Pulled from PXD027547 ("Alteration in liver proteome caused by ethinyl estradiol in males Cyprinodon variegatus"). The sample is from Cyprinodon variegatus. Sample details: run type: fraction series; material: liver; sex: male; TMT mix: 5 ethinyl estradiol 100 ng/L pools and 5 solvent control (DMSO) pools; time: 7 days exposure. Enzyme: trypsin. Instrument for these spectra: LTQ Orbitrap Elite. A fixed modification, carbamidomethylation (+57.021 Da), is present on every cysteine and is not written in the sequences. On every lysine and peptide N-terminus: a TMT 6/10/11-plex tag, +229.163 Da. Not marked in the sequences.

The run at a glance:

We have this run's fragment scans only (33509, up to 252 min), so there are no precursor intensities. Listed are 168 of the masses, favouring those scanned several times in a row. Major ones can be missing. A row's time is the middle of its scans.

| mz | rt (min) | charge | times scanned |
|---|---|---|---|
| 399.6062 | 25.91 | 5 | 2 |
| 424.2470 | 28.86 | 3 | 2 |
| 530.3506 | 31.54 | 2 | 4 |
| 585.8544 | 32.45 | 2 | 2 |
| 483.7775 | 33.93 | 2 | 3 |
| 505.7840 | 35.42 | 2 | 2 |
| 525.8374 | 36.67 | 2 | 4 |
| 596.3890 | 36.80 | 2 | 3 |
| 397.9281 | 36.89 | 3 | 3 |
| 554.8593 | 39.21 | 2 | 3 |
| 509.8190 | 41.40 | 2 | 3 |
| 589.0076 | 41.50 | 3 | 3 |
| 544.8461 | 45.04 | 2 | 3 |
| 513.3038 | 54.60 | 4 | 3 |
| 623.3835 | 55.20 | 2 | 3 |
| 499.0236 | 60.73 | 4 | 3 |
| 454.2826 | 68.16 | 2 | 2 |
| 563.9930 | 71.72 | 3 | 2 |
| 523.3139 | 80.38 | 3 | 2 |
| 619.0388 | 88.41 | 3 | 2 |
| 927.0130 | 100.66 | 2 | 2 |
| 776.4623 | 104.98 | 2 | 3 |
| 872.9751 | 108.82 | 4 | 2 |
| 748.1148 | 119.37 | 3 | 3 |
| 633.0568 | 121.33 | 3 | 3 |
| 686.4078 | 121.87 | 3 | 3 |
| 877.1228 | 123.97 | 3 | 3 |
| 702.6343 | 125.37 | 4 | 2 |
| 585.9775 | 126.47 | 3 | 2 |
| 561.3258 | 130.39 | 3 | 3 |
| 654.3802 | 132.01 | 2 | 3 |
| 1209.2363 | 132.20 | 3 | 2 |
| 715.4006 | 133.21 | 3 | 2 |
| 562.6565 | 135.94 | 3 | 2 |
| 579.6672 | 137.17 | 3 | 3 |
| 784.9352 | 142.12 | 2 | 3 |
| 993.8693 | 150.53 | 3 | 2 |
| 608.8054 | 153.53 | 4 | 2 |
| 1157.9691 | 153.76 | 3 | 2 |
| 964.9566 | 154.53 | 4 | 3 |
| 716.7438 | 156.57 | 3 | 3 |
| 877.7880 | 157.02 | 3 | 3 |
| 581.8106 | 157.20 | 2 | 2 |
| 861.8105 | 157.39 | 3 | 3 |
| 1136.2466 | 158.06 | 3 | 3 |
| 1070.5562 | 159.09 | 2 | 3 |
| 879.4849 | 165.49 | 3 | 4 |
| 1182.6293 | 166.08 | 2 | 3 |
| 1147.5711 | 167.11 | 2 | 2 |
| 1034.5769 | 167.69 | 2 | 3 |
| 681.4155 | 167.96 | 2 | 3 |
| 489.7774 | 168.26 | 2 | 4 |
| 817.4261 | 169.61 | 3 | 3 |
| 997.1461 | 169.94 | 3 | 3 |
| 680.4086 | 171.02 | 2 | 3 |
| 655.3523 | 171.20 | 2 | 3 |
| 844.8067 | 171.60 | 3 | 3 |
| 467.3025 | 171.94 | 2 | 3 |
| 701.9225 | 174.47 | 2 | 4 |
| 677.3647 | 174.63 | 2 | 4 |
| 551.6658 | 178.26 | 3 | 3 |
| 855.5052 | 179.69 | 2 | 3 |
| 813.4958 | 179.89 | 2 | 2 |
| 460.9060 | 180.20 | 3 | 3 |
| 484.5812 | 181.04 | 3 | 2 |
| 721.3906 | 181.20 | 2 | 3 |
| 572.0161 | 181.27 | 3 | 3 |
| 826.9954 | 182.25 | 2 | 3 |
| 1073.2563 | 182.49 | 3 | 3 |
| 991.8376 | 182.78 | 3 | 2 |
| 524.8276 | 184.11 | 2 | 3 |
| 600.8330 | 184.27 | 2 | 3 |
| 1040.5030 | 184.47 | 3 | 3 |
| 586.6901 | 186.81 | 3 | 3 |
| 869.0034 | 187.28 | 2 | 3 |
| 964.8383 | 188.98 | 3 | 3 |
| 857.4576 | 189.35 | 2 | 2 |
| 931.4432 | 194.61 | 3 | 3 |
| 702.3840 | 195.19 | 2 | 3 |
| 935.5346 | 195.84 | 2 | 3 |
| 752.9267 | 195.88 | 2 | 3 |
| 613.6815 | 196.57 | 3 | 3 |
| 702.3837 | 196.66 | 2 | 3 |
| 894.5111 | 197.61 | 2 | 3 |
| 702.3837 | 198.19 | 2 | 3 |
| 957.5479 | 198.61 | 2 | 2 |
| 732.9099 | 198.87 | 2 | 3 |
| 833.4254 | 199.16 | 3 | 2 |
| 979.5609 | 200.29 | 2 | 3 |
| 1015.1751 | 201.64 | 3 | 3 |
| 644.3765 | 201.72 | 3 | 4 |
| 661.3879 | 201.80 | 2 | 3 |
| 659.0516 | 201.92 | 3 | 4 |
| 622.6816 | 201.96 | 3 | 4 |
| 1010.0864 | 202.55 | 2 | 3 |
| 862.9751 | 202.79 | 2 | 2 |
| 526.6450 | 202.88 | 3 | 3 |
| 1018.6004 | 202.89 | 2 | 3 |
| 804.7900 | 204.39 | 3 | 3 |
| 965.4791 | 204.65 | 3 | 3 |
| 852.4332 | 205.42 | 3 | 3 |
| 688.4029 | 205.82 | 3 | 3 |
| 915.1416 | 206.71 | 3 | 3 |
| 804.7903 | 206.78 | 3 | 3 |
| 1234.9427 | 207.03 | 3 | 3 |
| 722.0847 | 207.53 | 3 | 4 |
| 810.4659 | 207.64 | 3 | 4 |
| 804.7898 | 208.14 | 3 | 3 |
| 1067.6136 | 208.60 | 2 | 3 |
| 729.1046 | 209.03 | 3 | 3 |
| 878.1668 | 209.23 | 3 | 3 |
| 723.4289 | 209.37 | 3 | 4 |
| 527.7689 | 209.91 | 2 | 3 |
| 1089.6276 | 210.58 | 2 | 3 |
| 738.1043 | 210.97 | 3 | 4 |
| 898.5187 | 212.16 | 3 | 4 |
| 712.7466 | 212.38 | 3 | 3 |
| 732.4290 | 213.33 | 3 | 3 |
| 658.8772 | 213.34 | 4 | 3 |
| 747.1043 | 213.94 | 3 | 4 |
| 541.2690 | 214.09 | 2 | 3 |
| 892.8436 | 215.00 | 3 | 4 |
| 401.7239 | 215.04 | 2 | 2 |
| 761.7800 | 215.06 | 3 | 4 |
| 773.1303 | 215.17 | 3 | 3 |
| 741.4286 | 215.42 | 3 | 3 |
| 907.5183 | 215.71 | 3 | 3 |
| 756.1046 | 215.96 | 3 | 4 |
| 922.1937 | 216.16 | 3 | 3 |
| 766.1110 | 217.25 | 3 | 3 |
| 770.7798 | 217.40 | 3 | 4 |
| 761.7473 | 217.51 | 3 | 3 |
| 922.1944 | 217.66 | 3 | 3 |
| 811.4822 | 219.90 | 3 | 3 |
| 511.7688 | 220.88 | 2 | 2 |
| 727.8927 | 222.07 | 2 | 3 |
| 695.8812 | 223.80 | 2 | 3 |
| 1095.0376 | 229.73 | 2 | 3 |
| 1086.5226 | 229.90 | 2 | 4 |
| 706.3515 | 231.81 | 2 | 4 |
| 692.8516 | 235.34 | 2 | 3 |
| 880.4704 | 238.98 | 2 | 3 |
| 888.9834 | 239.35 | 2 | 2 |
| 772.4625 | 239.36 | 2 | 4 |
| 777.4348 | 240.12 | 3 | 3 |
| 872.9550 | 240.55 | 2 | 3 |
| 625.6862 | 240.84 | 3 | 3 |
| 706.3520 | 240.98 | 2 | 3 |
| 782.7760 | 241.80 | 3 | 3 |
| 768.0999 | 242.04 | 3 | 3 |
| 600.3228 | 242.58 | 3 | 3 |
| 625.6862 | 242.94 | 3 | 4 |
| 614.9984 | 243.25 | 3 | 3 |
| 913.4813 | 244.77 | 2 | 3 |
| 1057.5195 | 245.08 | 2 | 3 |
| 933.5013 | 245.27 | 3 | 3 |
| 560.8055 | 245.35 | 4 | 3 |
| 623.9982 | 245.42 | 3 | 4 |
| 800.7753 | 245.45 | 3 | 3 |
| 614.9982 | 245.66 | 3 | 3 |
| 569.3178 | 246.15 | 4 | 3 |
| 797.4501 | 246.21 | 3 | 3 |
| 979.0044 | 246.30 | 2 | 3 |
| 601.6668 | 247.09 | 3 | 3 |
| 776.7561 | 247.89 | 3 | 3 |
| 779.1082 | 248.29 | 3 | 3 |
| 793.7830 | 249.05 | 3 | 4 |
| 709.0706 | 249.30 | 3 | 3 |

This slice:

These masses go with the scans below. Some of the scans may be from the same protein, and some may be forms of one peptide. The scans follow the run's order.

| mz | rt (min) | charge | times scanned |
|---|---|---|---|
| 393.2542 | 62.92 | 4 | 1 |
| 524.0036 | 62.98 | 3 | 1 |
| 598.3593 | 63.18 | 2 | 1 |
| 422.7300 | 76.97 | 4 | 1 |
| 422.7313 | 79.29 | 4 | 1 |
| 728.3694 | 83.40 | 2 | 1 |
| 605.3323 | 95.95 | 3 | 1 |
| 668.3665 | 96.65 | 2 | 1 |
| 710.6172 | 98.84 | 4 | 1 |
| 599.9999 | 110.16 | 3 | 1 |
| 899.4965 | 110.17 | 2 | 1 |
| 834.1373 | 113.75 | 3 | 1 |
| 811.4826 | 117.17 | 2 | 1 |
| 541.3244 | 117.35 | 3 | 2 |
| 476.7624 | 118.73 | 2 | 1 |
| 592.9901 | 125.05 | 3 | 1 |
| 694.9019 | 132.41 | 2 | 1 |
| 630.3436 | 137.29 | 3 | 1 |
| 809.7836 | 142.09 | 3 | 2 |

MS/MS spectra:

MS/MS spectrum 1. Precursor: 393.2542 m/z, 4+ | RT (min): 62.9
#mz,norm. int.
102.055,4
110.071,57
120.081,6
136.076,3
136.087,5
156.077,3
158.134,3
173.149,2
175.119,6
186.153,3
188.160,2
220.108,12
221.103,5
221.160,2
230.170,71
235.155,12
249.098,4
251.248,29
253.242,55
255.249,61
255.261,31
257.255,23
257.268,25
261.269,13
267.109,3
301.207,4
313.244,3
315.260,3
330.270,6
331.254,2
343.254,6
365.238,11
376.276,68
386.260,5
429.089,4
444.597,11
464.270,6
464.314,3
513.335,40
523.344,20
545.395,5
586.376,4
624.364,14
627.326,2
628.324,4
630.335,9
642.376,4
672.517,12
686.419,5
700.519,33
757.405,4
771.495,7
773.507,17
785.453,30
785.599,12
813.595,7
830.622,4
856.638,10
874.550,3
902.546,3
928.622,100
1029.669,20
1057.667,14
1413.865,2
Matched peaks: 376.276 [y1 +K]; 513.335 [y2 +H]; 642.376 [y3 +E]; 757.405 [y4 +D]; 343.254 [b1 +I]; 700.519 [b2 +K]; 813.595 [b3 +I]; 928.622 [b4 +D]; 1057.667 [b5 +E]; 624.364 [y3-H2O]; 315.260 [a1]; 672.517 [a2]; 785.599 [a3]; 1029.669 [a5]; 586.376 [internal KID]; 102.055 [imm(E)]; 110.071 [imm(H)]; 230.170 [whole tag]
First choice: IKIDEHK (confidence 0.99)
Protein: Cytochrome P450 2F5-like (A0A3Q2FQF3)

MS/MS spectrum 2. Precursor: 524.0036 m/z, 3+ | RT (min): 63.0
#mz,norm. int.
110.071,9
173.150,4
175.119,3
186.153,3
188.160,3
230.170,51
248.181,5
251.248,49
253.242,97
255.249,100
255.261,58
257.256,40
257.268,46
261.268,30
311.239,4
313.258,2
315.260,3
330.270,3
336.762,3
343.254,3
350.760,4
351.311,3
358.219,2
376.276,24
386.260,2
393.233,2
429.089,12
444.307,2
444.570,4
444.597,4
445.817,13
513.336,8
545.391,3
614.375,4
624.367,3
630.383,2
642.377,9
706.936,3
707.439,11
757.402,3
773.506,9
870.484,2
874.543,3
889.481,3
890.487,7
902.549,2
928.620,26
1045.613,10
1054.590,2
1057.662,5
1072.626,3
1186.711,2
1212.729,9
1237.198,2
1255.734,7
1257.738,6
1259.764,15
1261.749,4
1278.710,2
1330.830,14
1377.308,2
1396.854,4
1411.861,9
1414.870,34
Same neutral mass as scan 1, in a different charge state and at about the same time. The peaks in common include scan 1's b1, b4, b5, y1, y2, y3 and y4.
Matched peaks: 376.276 [y1 +K]; 513.336 [y2 +H]; 642.377 [y3 +E]; 757.402 [y4 +D]; 870.484 [y5 +I]; 614.375 [y6++ +K]; 343.254 [b1 +I]; 350.760 [b2++ +K]; 928.620 [b4 +ID]; 1057.662 [b5 +E]; 624.367 [y3-H2O]; 315.260 [a1]; 110.071 [imm(H)]; 230.170 [whole tag]
First choice: IKIDEHK (confidence 0.90)
Protein: Cytochrome P450 2F5-like (A0A3Q2FQF3)

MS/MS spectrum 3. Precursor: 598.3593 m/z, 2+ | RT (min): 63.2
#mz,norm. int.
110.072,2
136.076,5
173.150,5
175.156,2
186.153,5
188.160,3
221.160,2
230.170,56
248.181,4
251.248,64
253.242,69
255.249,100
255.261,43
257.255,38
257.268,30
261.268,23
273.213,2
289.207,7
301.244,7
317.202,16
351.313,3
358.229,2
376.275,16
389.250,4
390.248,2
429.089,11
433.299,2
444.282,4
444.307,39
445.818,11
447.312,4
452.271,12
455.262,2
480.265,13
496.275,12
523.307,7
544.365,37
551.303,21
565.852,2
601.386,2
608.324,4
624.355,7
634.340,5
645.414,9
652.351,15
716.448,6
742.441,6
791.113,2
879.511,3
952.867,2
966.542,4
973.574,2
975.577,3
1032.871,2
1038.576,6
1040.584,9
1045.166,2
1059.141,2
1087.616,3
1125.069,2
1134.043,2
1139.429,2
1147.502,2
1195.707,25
Matched peaks: 376.275 [y1 +K]; 447.312 [y2 +A]; 544.365 [y3 +P]; 645.414 [y4 +T]; 716.448 [y5 +A]; 879.511 [y6 +Y]; 317.202 [b1 +S]; 480.265 [b2 +Y]; 551.303 [b3 +A]; 652.351 [b4 +T]; 634.340 [b4-H2O]; 289.207 [a1]; 452.271 [a2]; 523.307 [a3]; 624.355 [a4]; 1195.707 [p]; 136.076 [imm(Y)]; 230.170 [whole tag]
First choice: SYATPAK (confidence 0.99)
Protein: Glutamine amidotransferase-like class 1 domain-containing protein 1 (A0A3Q2CLX3)

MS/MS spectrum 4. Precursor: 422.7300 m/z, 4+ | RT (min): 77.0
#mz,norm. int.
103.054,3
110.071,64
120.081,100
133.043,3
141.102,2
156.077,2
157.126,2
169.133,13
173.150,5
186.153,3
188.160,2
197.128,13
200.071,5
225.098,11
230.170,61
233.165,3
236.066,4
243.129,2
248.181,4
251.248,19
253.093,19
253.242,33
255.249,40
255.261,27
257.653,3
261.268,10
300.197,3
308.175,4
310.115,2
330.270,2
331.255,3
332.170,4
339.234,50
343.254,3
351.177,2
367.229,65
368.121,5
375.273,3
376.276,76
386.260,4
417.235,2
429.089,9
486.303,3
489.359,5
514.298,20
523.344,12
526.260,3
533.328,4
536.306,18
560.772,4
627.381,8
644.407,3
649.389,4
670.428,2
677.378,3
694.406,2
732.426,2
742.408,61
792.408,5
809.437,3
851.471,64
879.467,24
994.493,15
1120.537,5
Matched peaks: 376.276 [y1 +K]; 523.344 [y2 +F]; 694.406 [y4 +GN]; 809.437 [y5 +N(deam)]; 367.229 [b1 +H]; 514.298 [b2 +F]; 257.653 [b2++]; 627.381 [b3 +L]; 742.408 [b4 +D]; 879.467 [b5 +H]; 994.493 [b6 +N(deam)]; 332.170 [b6+++]; 526.260 [b7++ +G]; 351.177 [b7+++]; 677.378 [y4-NH3]; 792.408 [y5-NH3]; 339.234 [a1]; 486.303 [a2]; 851.471 [a5]; 225.098 [internal DH-CO]; 253.093 [internal DH]; 310.115 [internal HN(deam)G]; 368.121 [internal DHN(deam)]; 110.071 [imm(H)]; 120.081 [imm(F)]; 230.170 [whole tag]
First choice: HFLDHN(deam)GNFK (confidence 0.99)
Protein: Cytochrome P450 2F5-like (A0A3Q2FQF3)

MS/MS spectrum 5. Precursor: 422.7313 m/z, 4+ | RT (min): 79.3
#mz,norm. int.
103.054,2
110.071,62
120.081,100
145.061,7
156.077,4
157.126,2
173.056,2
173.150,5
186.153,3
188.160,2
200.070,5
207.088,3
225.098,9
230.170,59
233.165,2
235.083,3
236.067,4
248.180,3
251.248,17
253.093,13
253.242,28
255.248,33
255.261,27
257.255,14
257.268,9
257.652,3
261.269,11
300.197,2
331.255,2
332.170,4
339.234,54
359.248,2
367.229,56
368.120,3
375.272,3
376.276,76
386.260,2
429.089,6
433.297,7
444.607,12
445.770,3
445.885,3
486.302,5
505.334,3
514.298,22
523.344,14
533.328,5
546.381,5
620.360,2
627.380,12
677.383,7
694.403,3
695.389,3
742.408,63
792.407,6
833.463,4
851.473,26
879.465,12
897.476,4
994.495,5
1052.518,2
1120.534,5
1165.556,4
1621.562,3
The same precursor as scan 4, but 2 min later. The peaks in common include scan 4's b3, b4, b5, b6, b6+++, y1, y2 and y4.
Matched peaks: 376.276 [y1 +K]; 523.344 [y2 +F]; 694.403 [y4 +GN]; 367.229 [b1 +H]; 514.298 [b2 +F]; 257.652 [b2++]; 627.380 [b3 +L]; 742.408 [b4 +D]; 879.465 [b5 +H]; 994.495 [b6 +N(deam)]; 332.170 [b6+++]; 1165.556 [b8 +GN]; 359.248 [y1-NH3]; 505.334 [y2-H2O]; 620.360 [y3-NH3]; 677.383 [y4-NH3]; 792.407 [y5-NH3]; 339.234 [a1]; 486.302 [a2]; 851.473 [a5]; 145.061 [internal N(deam)G-CO]; 173.056 [internal N(deam)G]; 225.098 [internal DH-CO]; 253.093 [internal DH]; 368.120 [internal DHN(deam)]; 110.071 [imm(H)]; 120.081 [imm(F)]; 230.170 [whole tag]
First choice: HFLDHN(deam)GNFK (confidence 0.95)
Protein: Cytochrome P450 2F5-like (A0A3Q2FQF3)

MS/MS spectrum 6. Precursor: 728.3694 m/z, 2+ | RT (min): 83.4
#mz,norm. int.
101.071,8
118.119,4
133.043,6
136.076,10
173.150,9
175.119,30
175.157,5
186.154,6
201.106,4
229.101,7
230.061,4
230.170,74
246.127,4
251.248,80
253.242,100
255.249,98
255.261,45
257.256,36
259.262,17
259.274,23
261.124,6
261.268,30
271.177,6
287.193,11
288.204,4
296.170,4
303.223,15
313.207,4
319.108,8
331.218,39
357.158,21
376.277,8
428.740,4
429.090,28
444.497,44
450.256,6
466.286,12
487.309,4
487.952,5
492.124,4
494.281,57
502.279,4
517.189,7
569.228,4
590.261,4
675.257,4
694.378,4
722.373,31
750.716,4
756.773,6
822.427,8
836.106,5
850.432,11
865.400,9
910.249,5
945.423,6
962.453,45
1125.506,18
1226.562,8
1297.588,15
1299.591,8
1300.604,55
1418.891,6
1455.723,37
Matched peaks: 175.119 [y1 +R]; 288.204 [y2 +L]; 865.400 [y7]; 962.453 [y8 +P]; 1125.506 [y9 +Y]; 331.218 [b1 +T]; 494.281 [b2 +Y]; 722.373 [b4 +PM]; 850.432 [b5 +Q]; 271.177 [y2-NH3]; 945.423 [y8-NH3]; 303.223 [a1]; 466.286 [a2]; 694.378 [a4]; 1455.723 [p]; 319.108 [internal CSA]; 357.158 [internal PMQ]; 517.189 [internal PMQC]; 675.257 [internal PMQCSA]; 101.071 [imm(Q)]; 133.043 [imm(C(cam))]; 136.076 [imm(Y)]; 230.170 [whole tag]
First choice: TYPMQCSALR (confidence 0.99)
Protein: Eukaryotic translation initiation factor 5A (A0A3Q2D3X4)

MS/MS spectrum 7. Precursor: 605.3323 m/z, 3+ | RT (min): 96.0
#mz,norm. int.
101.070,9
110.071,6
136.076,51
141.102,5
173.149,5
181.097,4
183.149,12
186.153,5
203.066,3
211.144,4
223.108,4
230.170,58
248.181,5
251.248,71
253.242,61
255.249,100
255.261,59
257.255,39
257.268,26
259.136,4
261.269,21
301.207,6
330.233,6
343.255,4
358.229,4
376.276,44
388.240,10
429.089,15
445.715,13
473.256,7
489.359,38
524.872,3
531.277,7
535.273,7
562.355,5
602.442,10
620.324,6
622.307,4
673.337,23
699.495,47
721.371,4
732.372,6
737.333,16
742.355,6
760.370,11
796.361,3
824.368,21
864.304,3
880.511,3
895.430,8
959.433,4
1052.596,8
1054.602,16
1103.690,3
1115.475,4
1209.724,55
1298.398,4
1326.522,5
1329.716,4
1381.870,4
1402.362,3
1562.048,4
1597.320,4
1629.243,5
Matched peaks: 376.276 [y1 +K]; 489.359 [y2 +L]; 602.442 [y3 +I]; 699.495 [y4 +P]; 301.207 [b1 +A]; 388.240 [b2 +S]; 535.273 [b3 +M(ox)]; 622.307 [b4 +S]; 737.333 [b5 +D]; 824.368 [b6 +S]; 673.337 [b5-CH4SO]; 760.370 [b6-CH4SO]; 101.070 [imm(Q)]; 136.076 [imm(Y)]; 230.170 [whole tag]
First choice: ASM(ox)SDSYQPILK (confidence 0.99)
Protein: DELTA-stichotoxin-Hmg2b-like (A0A3Q2CMT3)

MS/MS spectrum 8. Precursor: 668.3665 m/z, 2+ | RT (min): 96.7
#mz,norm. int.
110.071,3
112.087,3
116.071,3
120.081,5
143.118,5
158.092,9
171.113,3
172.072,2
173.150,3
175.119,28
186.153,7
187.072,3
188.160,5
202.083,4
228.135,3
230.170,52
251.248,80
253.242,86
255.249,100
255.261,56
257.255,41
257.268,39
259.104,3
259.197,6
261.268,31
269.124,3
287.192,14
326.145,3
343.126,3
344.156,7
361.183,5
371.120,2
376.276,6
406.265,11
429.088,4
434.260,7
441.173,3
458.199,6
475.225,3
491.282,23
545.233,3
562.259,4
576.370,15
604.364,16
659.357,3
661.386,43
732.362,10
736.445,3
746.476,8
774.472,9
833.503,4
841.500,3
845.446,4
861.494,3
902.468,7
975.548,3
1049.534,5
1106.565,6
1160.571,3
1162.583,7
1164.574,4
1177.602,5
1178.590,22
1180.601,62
Matched peaks: 175.119 [y1 +R]; 361.183 [y3 +GE]; 475.225 [y4 +N]; 562.259 [y5 +S]; 732.362 [y7 +GI]; 845.446 [y8 +I]; 902.468 [y9 +G]; 1049.534 [y10 +F]; 287.192 [b1 +G]; 434.260 [b2 +F]; 491.282 [b3 +G]; 604.364 [b4 +I]; 661.386 [b5 +G]; 774.472 [b6 +I]; 975.548 [b8 +SN]; 158.092 [y1-NH3]; 344.156 [y3-NH3]; 458.199 [y4-NH3]; 545.233 [y5-NH3]; 259.197 [a1]; 406.265 [a2]; 576.370 [a4]; 746.476 [a6]; 659.357 [p-H2O++]; 228.135 [internal GIG]; 259.104 [internal SNG]; 112.087 [imm(R-NH3)]; 120.081 [imm(F)]; 230.170 [whole tag]
First choice: GFGIGISNGER (confidence 0.99)
Protein: Cytochrome P450 2F5-like (A0A3Q2FQF3)

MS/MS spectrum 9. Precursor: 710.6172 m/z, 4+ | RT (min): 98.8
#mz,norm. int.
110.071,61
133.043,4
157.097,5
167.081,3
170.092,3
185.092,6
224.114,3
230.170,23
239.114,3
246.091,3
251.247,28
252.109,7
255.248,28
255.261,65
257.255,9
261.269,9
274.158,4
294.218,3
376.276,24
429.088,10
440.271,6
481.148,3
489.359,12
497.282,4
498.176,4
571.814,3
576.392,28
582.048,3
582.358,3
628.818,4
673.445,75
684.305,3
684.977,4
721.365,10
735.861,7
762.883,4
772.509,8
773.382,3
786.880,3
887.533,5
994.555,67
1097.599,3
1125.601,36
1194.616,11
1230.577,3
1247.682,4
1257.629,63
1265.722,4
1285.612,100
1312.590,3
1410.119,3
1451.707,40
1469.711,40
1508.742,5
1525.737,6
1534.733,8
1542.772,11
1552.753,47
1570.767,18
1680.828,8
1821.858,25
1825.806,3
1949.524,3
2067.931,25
Matched peaks: 376.276 [y1 +K]; 489.359 [y2 +I]; 576.392 [y3 +S]; 673.445 [y4 +P]; 772.509 [y5 +V]; 887.533 [y6 +D]; 294.218 [b1++ +K]; 440.271 [b3++ +YE]; 994.555 [b4 +D]; 1125.601 [b5 +M]; 1285.612 [b6 +C]; 1469.711 [b8 +PS]; 1570.767 [b9 +T]; 1821.858 [b11 +HN]; 2067.931 [b13 +MD]; 1451.707 [b8-H2O]; 1552.753 [b9-H2O]; 1097.599 [a5]; 1257.629 [a6]; 1542.772 [a9]; 157.097 [internal PS-CO]; 167.081 [internal PS-H2O]; 185.092 [internal PS]; 224.114 [internal HN-CO]; 239.114 [internal TH]; 246.091 [internal NM]; 252.109 [internal HN]; 498.176 [internal HNMD]; 110.071 [imm(H)]; 133.043 [imm(C(cam))]; 230.170 [whole tag]
First choice: KYEDMCPSTHNMDVPSIK (confidence 0.99)
Protein: Eukaryotic translation initiation factor 5A (A0A3Q2D3X4)

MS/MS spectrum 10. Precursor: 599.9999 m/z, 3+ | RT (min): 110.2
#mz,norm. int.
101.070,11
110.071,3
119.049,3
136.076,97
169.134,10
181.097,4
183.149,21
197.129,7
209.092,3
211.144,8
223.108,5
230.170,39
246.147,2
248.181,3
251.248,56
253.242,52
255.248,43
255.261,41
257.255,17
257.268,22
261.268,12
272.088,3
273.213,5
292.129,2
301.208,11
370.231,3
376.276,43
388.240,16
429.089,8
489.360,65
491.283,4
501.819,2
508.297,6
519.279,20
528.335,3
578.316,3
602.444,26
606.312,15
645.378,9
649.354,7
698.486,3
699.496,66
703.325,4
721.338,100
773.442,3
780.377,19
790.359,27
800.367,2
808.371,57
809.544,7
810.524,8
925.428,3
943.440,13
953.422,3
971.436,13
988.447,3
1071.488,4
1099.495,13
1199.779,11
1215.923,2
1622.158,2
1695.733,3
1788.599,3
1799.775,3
Against scan 7, the neutral mass is about 16.00 Da lighter. The peaks in common include scan 7's b1, b2, y1, y2, y3 and y4. Shifted by that mass: scan 7's b3 to 519.279, b4 to 606.312, b5 to 721.338, b6 to 808.371.
Matched peaks: 376.276 [y1 +K]; 489.360 [y2 +L]; 602.444 [y3 +I]; 699.496 [y4 +P]; 301.208 [b1 +A]; 388.240 [b2 +S]; 519.279 [b3 +M]; 606.312 [b4 +S]; 721.338 [b5 +D]; 808.371 [b6 +S]; 971.436 [b7 +Y]; 1099.495 [b8 +Q]; 810.524 [y5-NH3]; 370.231 [b2-H2O]; 703.325 [b5-H2O]; 790.359 [b6-H2O]; 953.422 [b7-H2O]; 273.213 [a1]; 491.283 [a3]; 578.316 [a4]; 780.377 [a6]; 943.440 [a7]; 183.149 [internal PI-CO]; 211.144 [internal PI]; 292.129 [internal YQ]; 101.070 [imm(Q)]; 136.076 [imm(Y)]; 230.170 [whole tag]
First choice: ASMSDSYQPILK (confidence 0.99)
Protein: DELTA-stichotoxin-Hmg2b-like (A0A3Q2CMT3)

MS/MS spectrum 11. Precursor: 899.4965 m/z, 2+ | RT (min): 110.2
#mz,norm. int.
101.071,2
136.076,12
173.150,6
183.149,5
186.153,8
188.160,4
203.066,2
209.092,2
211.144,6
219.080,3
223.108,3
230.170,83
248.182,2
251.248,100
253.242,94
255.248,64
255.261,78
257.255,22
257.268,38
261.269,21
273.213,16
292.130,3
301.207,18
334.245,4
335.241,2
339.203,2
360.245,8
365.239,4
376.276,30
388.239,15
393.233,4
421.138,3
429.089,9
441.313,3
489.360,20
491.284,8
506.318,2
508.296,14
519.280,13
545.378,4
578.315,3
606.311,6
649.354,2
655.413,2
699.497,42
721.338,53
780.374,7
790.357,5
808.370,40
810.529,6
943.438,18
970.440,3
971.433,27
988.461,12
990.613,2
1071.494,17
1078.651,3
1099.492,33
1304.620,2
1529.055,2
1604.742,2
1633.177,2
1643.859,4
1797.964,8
The same neutral mass as scan 10, in a different charge state and at about the same time. Shared peaks include that scan's b4, b5, b6, b7, b8, y1, y2 and y4.
Matched peaks: 376.276 [y1 +K]; 489.360 [y2 +L]; 699.497 [y4 +PI]; 990.613 [y6 +YQ]; 301.207 [b1 +A]; 388.239 [b2 +S]; 519.280 [b3 +M]; 606.311 [b4 +S]; 721.338 [b5 +D]; 808.370 [b6 +S]; 971.433 [b7 +Y]; 1099.492 [b8 +Q]; 810.529 [y5-NH3]; 790.357 [b6-H2O]; 273.213 [a1]; 360.245 [a2]; 491.284 [a3]; 578.315 [a4]; 780.374 [a6]; 943.438 [a7]; 1071.494 [a8]; 339.203 [internal QPI]; 421.138 [internal SMSD]; 101.071 [imm(Q)]; 136.076 [imm(Y)]; 230.170 [whole tag]
First choice: ASMSDSYQPILK (confidence 0.99)
Protein: DELTA-stichotoxin-Hmg2b-like (A0A3Q2CMT3)

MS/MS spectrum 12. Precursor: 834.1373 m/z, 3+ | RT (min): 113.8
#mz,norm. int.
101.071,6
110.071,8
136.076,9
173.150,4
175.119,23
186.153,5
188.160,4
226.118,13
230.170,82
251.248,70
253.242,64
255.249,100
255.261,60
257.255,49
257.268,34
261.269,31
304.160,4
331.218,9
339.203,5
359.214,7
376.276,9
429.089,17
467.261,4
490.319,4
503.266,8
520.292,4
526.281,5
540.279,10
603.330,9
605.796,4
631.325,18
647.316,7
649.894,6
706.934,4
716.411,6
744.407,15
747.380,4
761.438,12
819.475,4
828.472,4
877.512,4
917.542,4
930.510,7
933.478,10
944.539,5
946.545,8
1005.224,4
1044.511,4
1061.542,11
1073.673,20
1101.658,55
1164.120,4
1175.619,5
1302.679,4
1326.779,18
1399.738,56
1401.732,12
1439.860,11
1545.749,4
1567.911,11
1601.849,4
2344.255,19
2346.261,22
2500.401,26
Matched peaks: 175.119 [y1 +R]; 304.160 [y2 +E]; 747.380 [y6]; 933.478 [y8 +SV]; 1061.542 [y9 +Q]; 1302.679 [y11 +QI]; 1399.738 [y12 +P]; 359.214 [b1 +E]; 503.266 [b3 +GS]; 631.325 [b4 +Q]; 744.407 [b5 +L]; 1101.658 [b6 +K]; 1326.779 [b8 +PQ]; 1439.860 [b9 +I]; 1567.911 [b10 +Q]; 877.512 [b12++ +SV]; 1044.511 [y9-NH3]; 819.475 [b11-NH3++]; 331.218 [a1]; 603.330 [a4]; 716.411 [a5]; 1073.673 [a6]; 2500.401 [p]; 339.203 [internal PQI]; 467.261 [internal PQIQ]; 101.071 [imm(Q)]; 230.170 [whole tag]
First choice: EGSQLKPQIQSVQMAIER (confidence 0.99)
Protein: NHP2-like protein 1 (A0A3Q2GND0)

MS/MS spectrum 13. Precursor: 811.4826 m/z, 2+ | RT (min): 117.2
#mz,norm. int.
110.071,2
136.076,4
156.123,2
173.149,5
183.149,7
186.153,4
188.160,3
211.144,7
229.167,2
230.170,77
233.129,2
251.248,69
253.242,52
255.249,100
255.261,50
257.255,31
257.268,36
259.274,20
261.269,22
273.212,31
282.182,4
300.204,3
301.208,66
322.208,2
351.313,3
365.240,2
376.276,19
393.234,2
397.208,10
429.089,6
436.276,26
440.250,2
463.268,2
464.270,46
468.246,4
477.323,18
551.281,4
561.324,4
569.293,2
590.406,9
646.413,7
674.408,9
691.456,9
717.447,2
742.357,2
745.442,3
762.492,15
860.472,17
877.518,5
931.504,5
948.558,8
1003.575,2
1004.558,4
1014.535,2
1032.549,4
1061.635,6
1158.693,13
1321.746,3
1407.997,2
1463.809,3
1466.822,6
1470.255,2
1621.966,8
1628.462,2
Matched peaks: 376.276 [y1 +K]; 477.323 [y2 +T]; 590.406 [y3 +L]; 691.456 [y4 +T]; 762.492 [y5 +A]; 877.518 [y6 +D]; 948.558 [y7 +A]; 1061.635 [y8 +L]; 1158.693 [y9 +P]; 1321.746 [y10 +Y]; 301.208 [b1 +A]; 464.270 [b2 +Y]; 561.324 [b3 +P]; 674.408 [b4 +L]; 745.442 [b5 +A]; 860.472 [b6 +D]; 931.504 [b7 +A]; 1032.549 [b8 +T]; 273.212 [a1]; 436.276 [a2]; 646.413 [a4]; 717.447 [a5]; 1004.558 [a8]; 1621.966 [p]; 282.182 [internal PLA]; 397.208 [internal PLAD]; 468.246 [internal PLADA]; 569.293 [internal PLADAT]; 136.076 [imm(Y)]; 230.170 [whole tag]
First choice: AYPLADATLTK (confidence 0.99)
Protein: NHP2-like protein 1 (A0A3Q2GND0)

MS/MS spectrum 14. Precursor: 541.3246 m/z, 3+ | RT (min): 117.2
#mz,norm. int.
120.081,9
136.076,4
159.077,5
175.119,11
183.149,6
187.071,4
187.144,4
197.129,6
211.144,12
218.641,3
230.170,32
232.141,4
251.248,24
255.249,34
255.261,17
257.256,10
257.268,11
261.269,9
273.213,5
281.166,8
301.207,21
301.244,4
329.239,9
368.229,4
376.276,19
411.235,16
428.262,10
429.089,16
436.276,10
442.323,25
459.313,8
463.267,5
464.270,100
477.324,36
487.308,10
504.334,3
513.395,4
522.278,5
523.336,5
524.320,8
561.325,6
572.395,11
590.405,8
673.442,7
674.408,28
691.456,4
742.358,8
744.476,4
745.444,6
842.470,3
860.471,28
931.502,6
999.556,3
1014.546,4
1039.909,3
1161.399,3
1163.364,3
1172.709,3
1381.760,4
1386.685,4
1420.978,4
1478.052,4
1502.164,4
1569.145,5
Same neutral mass as scan 13, at another charge and at about the same time. Recurring here: scan 13's b4, b5, b6, b7, y1, y2, y3 and y4.
Matched peaks: 376.276 [y1 +K]; 477.324 [y2 +T]; 590.405 [y3 +L]; 691.456 [y4 +T]; 301.207 [b1 +A]; 464.270 [b2 +Y]; 561.325 [b3 +P]; 674.408 [b4 +L]; 745.444 [b5 +A]; 860.471 [b6 +D]; 931.502 [b7 +A]; 459.313 [y2-H2O]; 572.395 [y3-H2O]; 673.442 [y4-H2O]; 744.476 [y5-H2O]; 1014.546 [b8-H2O]; 273.213 [a1]; 436.276 [a2]; 159.077 [internal AD-CO]; 183.149 [internal PL-CO]; 187.071 [internal AD]; 211.144 [internal PL]; 136.076 [imm(Y)]; 230.170 [whole tag]
First choice: AYPLADATLTK (confidence 0.99)
Protein: NHP2-like protein 1 (A0A3Q2GND0)

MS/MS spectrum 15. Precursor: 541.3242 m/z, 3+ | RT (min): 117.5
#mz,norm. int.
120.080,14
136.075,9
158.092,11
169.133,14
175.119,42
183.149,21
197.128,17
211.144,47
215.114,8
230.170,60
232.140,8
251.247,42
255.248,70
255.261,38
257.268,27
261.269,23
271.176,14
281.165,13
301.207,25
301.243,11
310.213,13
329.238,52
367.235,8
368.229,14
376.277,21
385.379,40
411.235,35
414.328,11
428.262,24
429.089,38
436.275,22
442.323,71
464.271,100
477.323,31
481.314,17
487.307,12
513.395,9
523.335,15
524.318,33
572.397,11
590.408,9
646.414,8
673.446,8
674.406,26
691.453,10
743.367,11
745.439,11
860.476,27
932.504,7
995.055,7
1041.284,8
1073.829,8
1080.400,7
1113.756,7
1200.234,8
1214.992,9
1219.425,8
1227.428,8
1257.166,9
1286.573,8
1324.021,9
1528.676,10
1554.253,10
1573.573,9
Same neutral mass as scan 13, at another charge and at about the same time. The peaks in common include that scan's b2, b4, b5, b6, y1, y2, y3 and y4.
Matched peaks: 376.277 [y1 +K]; 477.323 [y2 +T]; 590.408 [y3 +L]; 691.453 [y4 +T]; 301.207 [b1 +A]; 464.271 [b2 +Y]; 674.406 [b4 +PL]; 745.439 [b5 +A]; 860.476 [b6 +D]; 572.397 [y3-H2O]; 673.446 [y4-H2O]; 436.275 [a2]; 646.414 [a4]; 136.075 [imm(Y)]; 230.170 [whole tag]
First choice: AYPLADATLTK (confidence 0.99)
Protein: NHP2-like protein 1 (A0A3Q2GND0)

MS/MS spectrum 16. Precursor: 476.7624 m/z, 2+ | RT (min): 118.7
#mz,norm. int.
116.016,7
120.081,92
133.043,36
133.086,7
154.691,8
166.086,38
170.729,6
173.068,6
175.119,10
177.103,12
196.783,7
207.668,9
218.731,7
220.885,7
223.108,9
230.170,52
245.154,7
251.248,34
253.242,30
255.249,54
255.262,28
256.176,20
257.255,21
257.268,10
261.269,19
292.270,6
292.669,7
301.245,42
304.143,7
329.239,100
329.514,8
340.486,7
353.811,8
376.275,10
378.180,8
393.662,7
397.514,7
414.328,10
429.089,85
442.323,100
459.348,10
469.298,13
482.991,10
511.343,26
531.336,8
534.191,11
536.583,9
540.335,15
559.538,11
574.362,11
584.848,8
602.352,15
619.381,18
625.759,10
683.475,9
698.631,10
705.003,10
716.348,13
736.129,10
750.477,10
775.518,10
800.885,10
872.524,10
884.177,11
Matched peaks: no assignments
First choice: no reliable match

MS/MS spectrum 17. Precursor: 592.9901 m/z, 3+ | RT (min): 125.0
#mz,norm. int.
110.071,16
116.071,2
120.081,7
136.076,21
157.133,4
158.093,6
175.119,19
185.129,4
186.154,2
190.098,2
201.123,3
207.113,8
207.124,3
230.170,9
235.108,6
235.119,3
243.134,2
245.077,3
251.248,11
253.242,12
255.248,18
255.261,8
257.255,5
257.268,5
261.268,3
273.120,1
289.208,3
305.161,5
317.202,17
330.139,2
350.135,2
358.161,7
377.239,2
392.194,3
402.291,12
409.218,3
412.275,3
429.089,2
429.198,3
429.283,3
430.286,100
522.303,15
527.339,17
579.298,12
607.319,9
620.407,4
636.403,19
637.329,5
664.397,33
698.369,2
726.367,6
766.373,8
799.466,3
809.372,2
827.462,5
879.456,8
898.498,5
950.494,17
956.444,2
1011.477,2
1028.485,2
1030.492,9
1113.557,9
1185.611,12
Matched peaks: 175.119 [y1 +R]; 409.218 [y3 +SF]; 522.303 [y4 +I]; 637.329 [y5 +D]; 766.373 [y6 +E]; 879.456 [y7 +L]; 950.494 [y8 +A]; 1113.557 [y9 +Y]; 317.202 [b1 +S]; 430.286 [b2 +L]; 527.339 [b3 +P]; 664.397 [b4 +H]; 827.462 [b5 +Y]; 898.498 [b6 +A]; 158.093 [y1-NH3]; 305.161 [y2-NH3]; 392.194 [y3-NH3]; 412.275 [b2-H2O]; 289.208 [a1]; 402.291 [a2]; 636.403 [a4]; 799.466 [a5]; 157.133 [internal AL-CO]; 185.129 [internal AL]; 201.123 [internal IS]; 207.113 [internal YA-CO]; 207.124 [internal PH-CO]; 235.108 [internal YA]; 235.119 [internal PH]; 243.134 [internal LE]; 245.077 [internal ED]; 358.161 [internal LED]; 429.198 [internal ALED]; 110.071 [imm(H)]; 120.081 [imm(F)]; 136.076 [imm(Y)]; 230.170 [whole tag]
First choice: SLPHYALEDISFR (confidence 0.99)
Protein: Cytochrome P450 2F5-like (A0A3Q2FQF3)

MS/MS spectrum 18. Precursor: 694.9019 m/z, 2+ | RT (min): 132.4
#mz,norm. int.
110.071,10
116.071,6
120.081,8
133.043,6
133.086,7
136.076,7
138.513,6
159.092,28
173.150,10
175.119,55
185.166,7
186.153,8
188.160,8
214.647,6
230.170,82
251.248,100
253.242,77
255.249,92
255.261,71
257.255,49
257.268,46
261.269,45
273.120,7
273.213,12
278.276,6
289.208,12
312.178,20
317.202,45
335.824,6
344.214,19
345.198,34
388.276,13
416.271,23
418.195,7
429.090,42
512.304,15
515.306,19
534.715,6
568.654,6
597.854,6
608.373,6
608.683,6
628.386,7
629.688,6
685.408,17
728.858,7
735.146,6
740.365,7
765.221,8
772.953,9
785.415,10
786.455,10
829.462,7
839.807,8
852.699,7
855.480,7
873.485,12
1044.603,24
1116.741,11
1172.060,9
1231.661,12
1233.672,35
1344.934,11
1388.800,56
Matched peaks: 175.119 [y1 +R]; 1044.603 [y10]; 345.198 [b1 +D]; 515.306 [b3 +LG]; 628.386 [b4 +L]; 685.408 [b5 +G]; 786.455 [b6 +T]; 873.485 [b7 +S]; 273.120 [y2-NH3]; 855.480 [b7-H2O]; 317.202 [a1]; 1388.800 [p]; 230.170 [whole tag]
First choice: DLGLGTSLLDR (confidence 0.99)
Protein: Dehydrogenase/reductase 13 (A0A3Q2C8U6)

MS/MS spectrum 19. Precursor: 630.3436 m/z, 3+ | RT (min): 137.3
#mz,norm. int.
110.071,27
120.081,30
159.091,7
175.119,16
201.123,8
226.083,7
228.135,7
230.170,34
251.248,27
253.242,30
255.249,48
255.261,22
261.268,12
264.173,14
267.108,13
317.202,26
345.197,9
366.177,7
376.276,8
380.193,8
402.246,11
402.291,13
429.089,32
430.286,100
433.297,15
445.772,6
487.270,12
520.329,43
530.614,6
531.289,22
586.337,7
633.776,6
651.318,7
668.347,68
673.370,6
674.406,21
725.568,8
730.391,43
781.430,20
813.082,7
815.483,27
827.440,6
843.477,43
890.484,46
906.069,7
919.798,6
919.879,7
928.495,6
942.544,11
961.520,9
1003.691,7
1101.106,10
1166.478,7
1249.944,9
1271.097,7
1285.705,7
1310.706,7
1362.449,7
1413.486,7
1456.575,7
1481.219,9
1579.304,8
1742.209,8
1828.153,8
Matched peaks: 175.119 [y1 +R]; 402.246 [y3 +VQ]; 531.289 [y4 +E]; 668.347 [y5 +H]; 781.430 [y6 +I]; 928.495 [y7 +F]; 317.202 [b1 +S]; 430.286 [b2 +L]; 674.406 [b4 +PF]; 890.484 [b6 +TD]; 961.520 [b7 +A]; 651.318 [y5-NH3]; 402.291 [a2]; 366.177 [internal HEV]; 380.193 [internal IHE]; 110.071 [imm(H)]; 120.081 [imm(F)]; 230.170 [whole tag]
First choice: SLPFTDAFIHEVQR (confidence 0.99)
Protein: Cytochrome P450 2F5-like (A0A3Q2FQF3)
Likely interfering peptide: EQVSGLVENALSGK/3 at m/z 630.36, with 376.276 [y1]; 433.297 [y2]; 487.270 [b2]; 520.329 [y3]; 586.337 [b3]; 673.370 [b4]; 730.391 [b5]; 843.477 [b6]; 942.544 [b7]

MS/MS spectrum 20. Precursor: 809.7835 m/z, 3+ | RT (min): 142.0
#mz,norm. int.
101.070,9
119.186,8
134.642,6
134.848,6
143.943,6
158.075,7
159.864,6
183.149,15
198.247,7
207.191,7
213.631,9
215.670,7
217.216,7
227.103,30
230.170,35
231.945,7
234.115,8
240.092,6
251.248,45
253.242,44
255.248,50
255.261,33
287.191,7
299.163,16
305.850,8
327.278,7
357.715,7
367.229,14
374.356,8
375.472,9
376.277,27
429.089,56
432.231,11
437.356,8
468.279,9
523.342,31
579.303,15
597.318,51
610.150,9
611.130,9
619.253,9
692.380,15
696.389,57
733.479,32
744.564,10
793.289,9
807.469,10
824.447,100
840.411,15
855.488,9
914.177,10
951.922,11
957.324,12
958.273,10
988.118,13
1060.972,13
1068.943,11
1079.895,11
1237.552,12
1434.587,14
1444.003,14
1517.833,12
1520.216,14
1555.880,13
Matched peaks: 376.277 [y1 +K]; 523.342 [y2 +F]; 733.479 [y4 +PL]; 367.229 [b1 +H]; 468.279 [b2 +T]; 597.318 [b3 +E]; 299.163 [b3++]; 696.389 [b4 +V]; 824.447 [b5 +Q]; 579.303 [b3-H2O]; 101.070 [imm(Q)]; 230.170 [whole tag]
First choice: HTEVQILPEMGETPLFK (confidence 0.99)
Protein: Gelsolin (A0A3Q2FZS5)

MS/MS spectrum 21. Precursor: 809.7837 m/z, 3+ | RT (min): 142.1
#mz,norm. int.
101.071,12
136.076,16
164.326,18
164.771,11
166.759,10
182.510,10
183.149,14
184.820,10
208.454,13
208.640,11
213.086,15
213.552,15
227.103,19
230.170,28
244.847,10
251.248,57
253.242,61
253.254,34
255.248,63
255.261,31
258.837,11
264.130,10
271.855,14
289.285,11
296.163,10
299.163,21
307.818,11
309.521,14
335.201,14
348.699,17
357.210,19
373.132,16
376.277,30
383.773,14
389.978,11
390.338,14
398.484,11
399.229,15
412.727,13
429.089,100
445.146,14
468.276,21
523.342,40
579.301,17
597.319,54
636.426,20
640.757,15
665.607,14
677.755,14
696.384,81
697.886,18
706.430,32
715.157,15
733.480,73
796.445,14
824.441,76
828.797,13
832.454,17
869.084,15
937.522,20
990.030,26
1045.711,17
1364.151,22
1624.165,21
The same precursor as scan 20 and at about the same time. The peaks in common include that scan's b2, b3, b3++, b4, b5, y1, y2 and y4.
Matched peaks: 376.277 [y1 +K]; 523.342 [y2 +F]; 636.426 [y3 +L]; 733.480 [y4 +P]; 468.276 [b2 +HT]; 597.319 [b3 +E]; 299.163 [b3++]; 696.384 [b4 +V]; 348.699 [b4++]; 824.441 [b5 +Q]; 412.727 [b5++]; 937.522 [b6 +I]; 579.301 [b3-H2O]; 101.071 [imm(Q)]; 230.170 [whole tag]
First choice: HTEVQILPEMGETPLFK (confidence 0.99)
Protein: Gelsolin (A0A3Q2FZS5)

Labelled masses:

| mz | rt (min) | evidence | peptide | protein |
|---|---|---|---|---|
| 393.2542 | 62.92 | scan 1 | IKIDEHK | Cytochrome P450 2F5-like (A0A3Q2FQF3) |
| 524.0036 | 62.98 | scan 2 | IKIDEHK | Cytochrome P450 2F5-like (A0A3Q2FQF3) |
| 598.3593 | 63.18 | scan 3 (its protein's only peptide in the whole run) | SYATPAK | Glutamine amidotransferase-like class 1 domain-containing protein 1 (A0A3Q2CLX3) (rests on one peptide) |
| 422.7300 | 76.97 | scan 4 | HFLDHN(deam)GNFK | Cytochrome P450 2F5-like (A0A3Q2FQF3) |
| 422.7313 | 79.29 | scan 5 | HFLDHN(deam)GNFK | Cytochrome P450 2F5-like (A0A3Q2FQF3) |
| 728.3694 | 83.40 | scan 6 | TYPMQCSALR | Eukaryotic translation initiation factor 5A (A0A3Q2D3X4) |
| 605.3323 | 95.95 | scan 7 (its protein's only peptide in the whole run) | ASM(ox)SDSYQPILK | DELTA-stichotoxin-Hmg2b-like (A0A3Q2CMT3) (rests on one peptide) |
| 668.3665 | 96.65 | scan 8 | GFGIGISNGER | Cytochrome P450 2F5-like (A0A3Q2FQF3) |
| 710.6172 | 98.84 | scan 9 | KYEDMCPSTHNMDVPSIK | Eukaryotic translation initiation factor 5A (A0A3Q2D3X4) |
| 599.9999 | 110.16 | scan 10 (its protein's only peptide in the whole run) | ASMSDSYQPILK | DELTA-stichotoxin-Hmg2b-like (A0A3Q2CMT3) (rests on one peptide) |
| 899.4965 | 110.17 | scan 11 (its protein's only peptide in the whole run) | ASMSDSYQPILK | DELTA-stichotoxin-Hmg2b-like (A0A3Q2CMT3) (rests on one peptide) |
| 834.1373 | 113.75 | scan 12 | EGSQLKPQIQSVQMAIER | NHP2-like protein 1 (A0A3Q2GND0) |
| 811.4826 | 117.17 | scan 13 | AYPLADATLTK | NHP2-like protein 1 (A0A3Q2GND0) |
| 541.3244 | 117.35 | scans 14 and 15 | AYPLADATLTK | NHP2-like protein 1 (A0A3Q2GND0) |
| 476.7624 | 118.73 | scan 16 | unlabelled | - |
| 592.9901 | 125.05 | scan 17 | SLPHYALEDISFR | Cytochrome P450 2F5-like (A0A3Q2FQF3) |
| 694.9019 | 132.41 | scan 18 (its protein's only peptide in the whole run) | DLGLGTSLLDR | Dehydrogenase/reductase 13 (A0A3Q2C8U6) (rests on one peptide) |
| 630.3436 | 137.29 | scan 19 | SLPFTDAFIHEVQR | Cytochrome P450 2F5-like (A0A3Q2FQF3) |
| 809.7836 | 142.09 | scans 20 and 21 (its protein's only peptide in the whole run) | HTEVQILPEMGETPLFK | Gelsolin (A0A3Q2FZS5) (rests on one peptide) |

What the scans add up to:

- Scans 1, 2, 4, 5, 8, 17 and 19: 5 peptides of Cytochrome P450 2F5-like (A0A3Q2FQF3). These scans cover residues 109-119, 246-252, 344-357, 365-377 and 411-420 of its 490 residues.
- Scans 6 and 9: 2 peptides of Eukaryotic translation initiation factor 5A (A0A3Q2D3X4). These scans cover residues 18-27 and 69-86 of its 156 residues.
- Scans 12, 13, 14 and 15: 2 peptides of NHP2-like protein 1 (A0A3Q2GND0). These scans cover residues 10-20 and 108-125 of its 128 residues.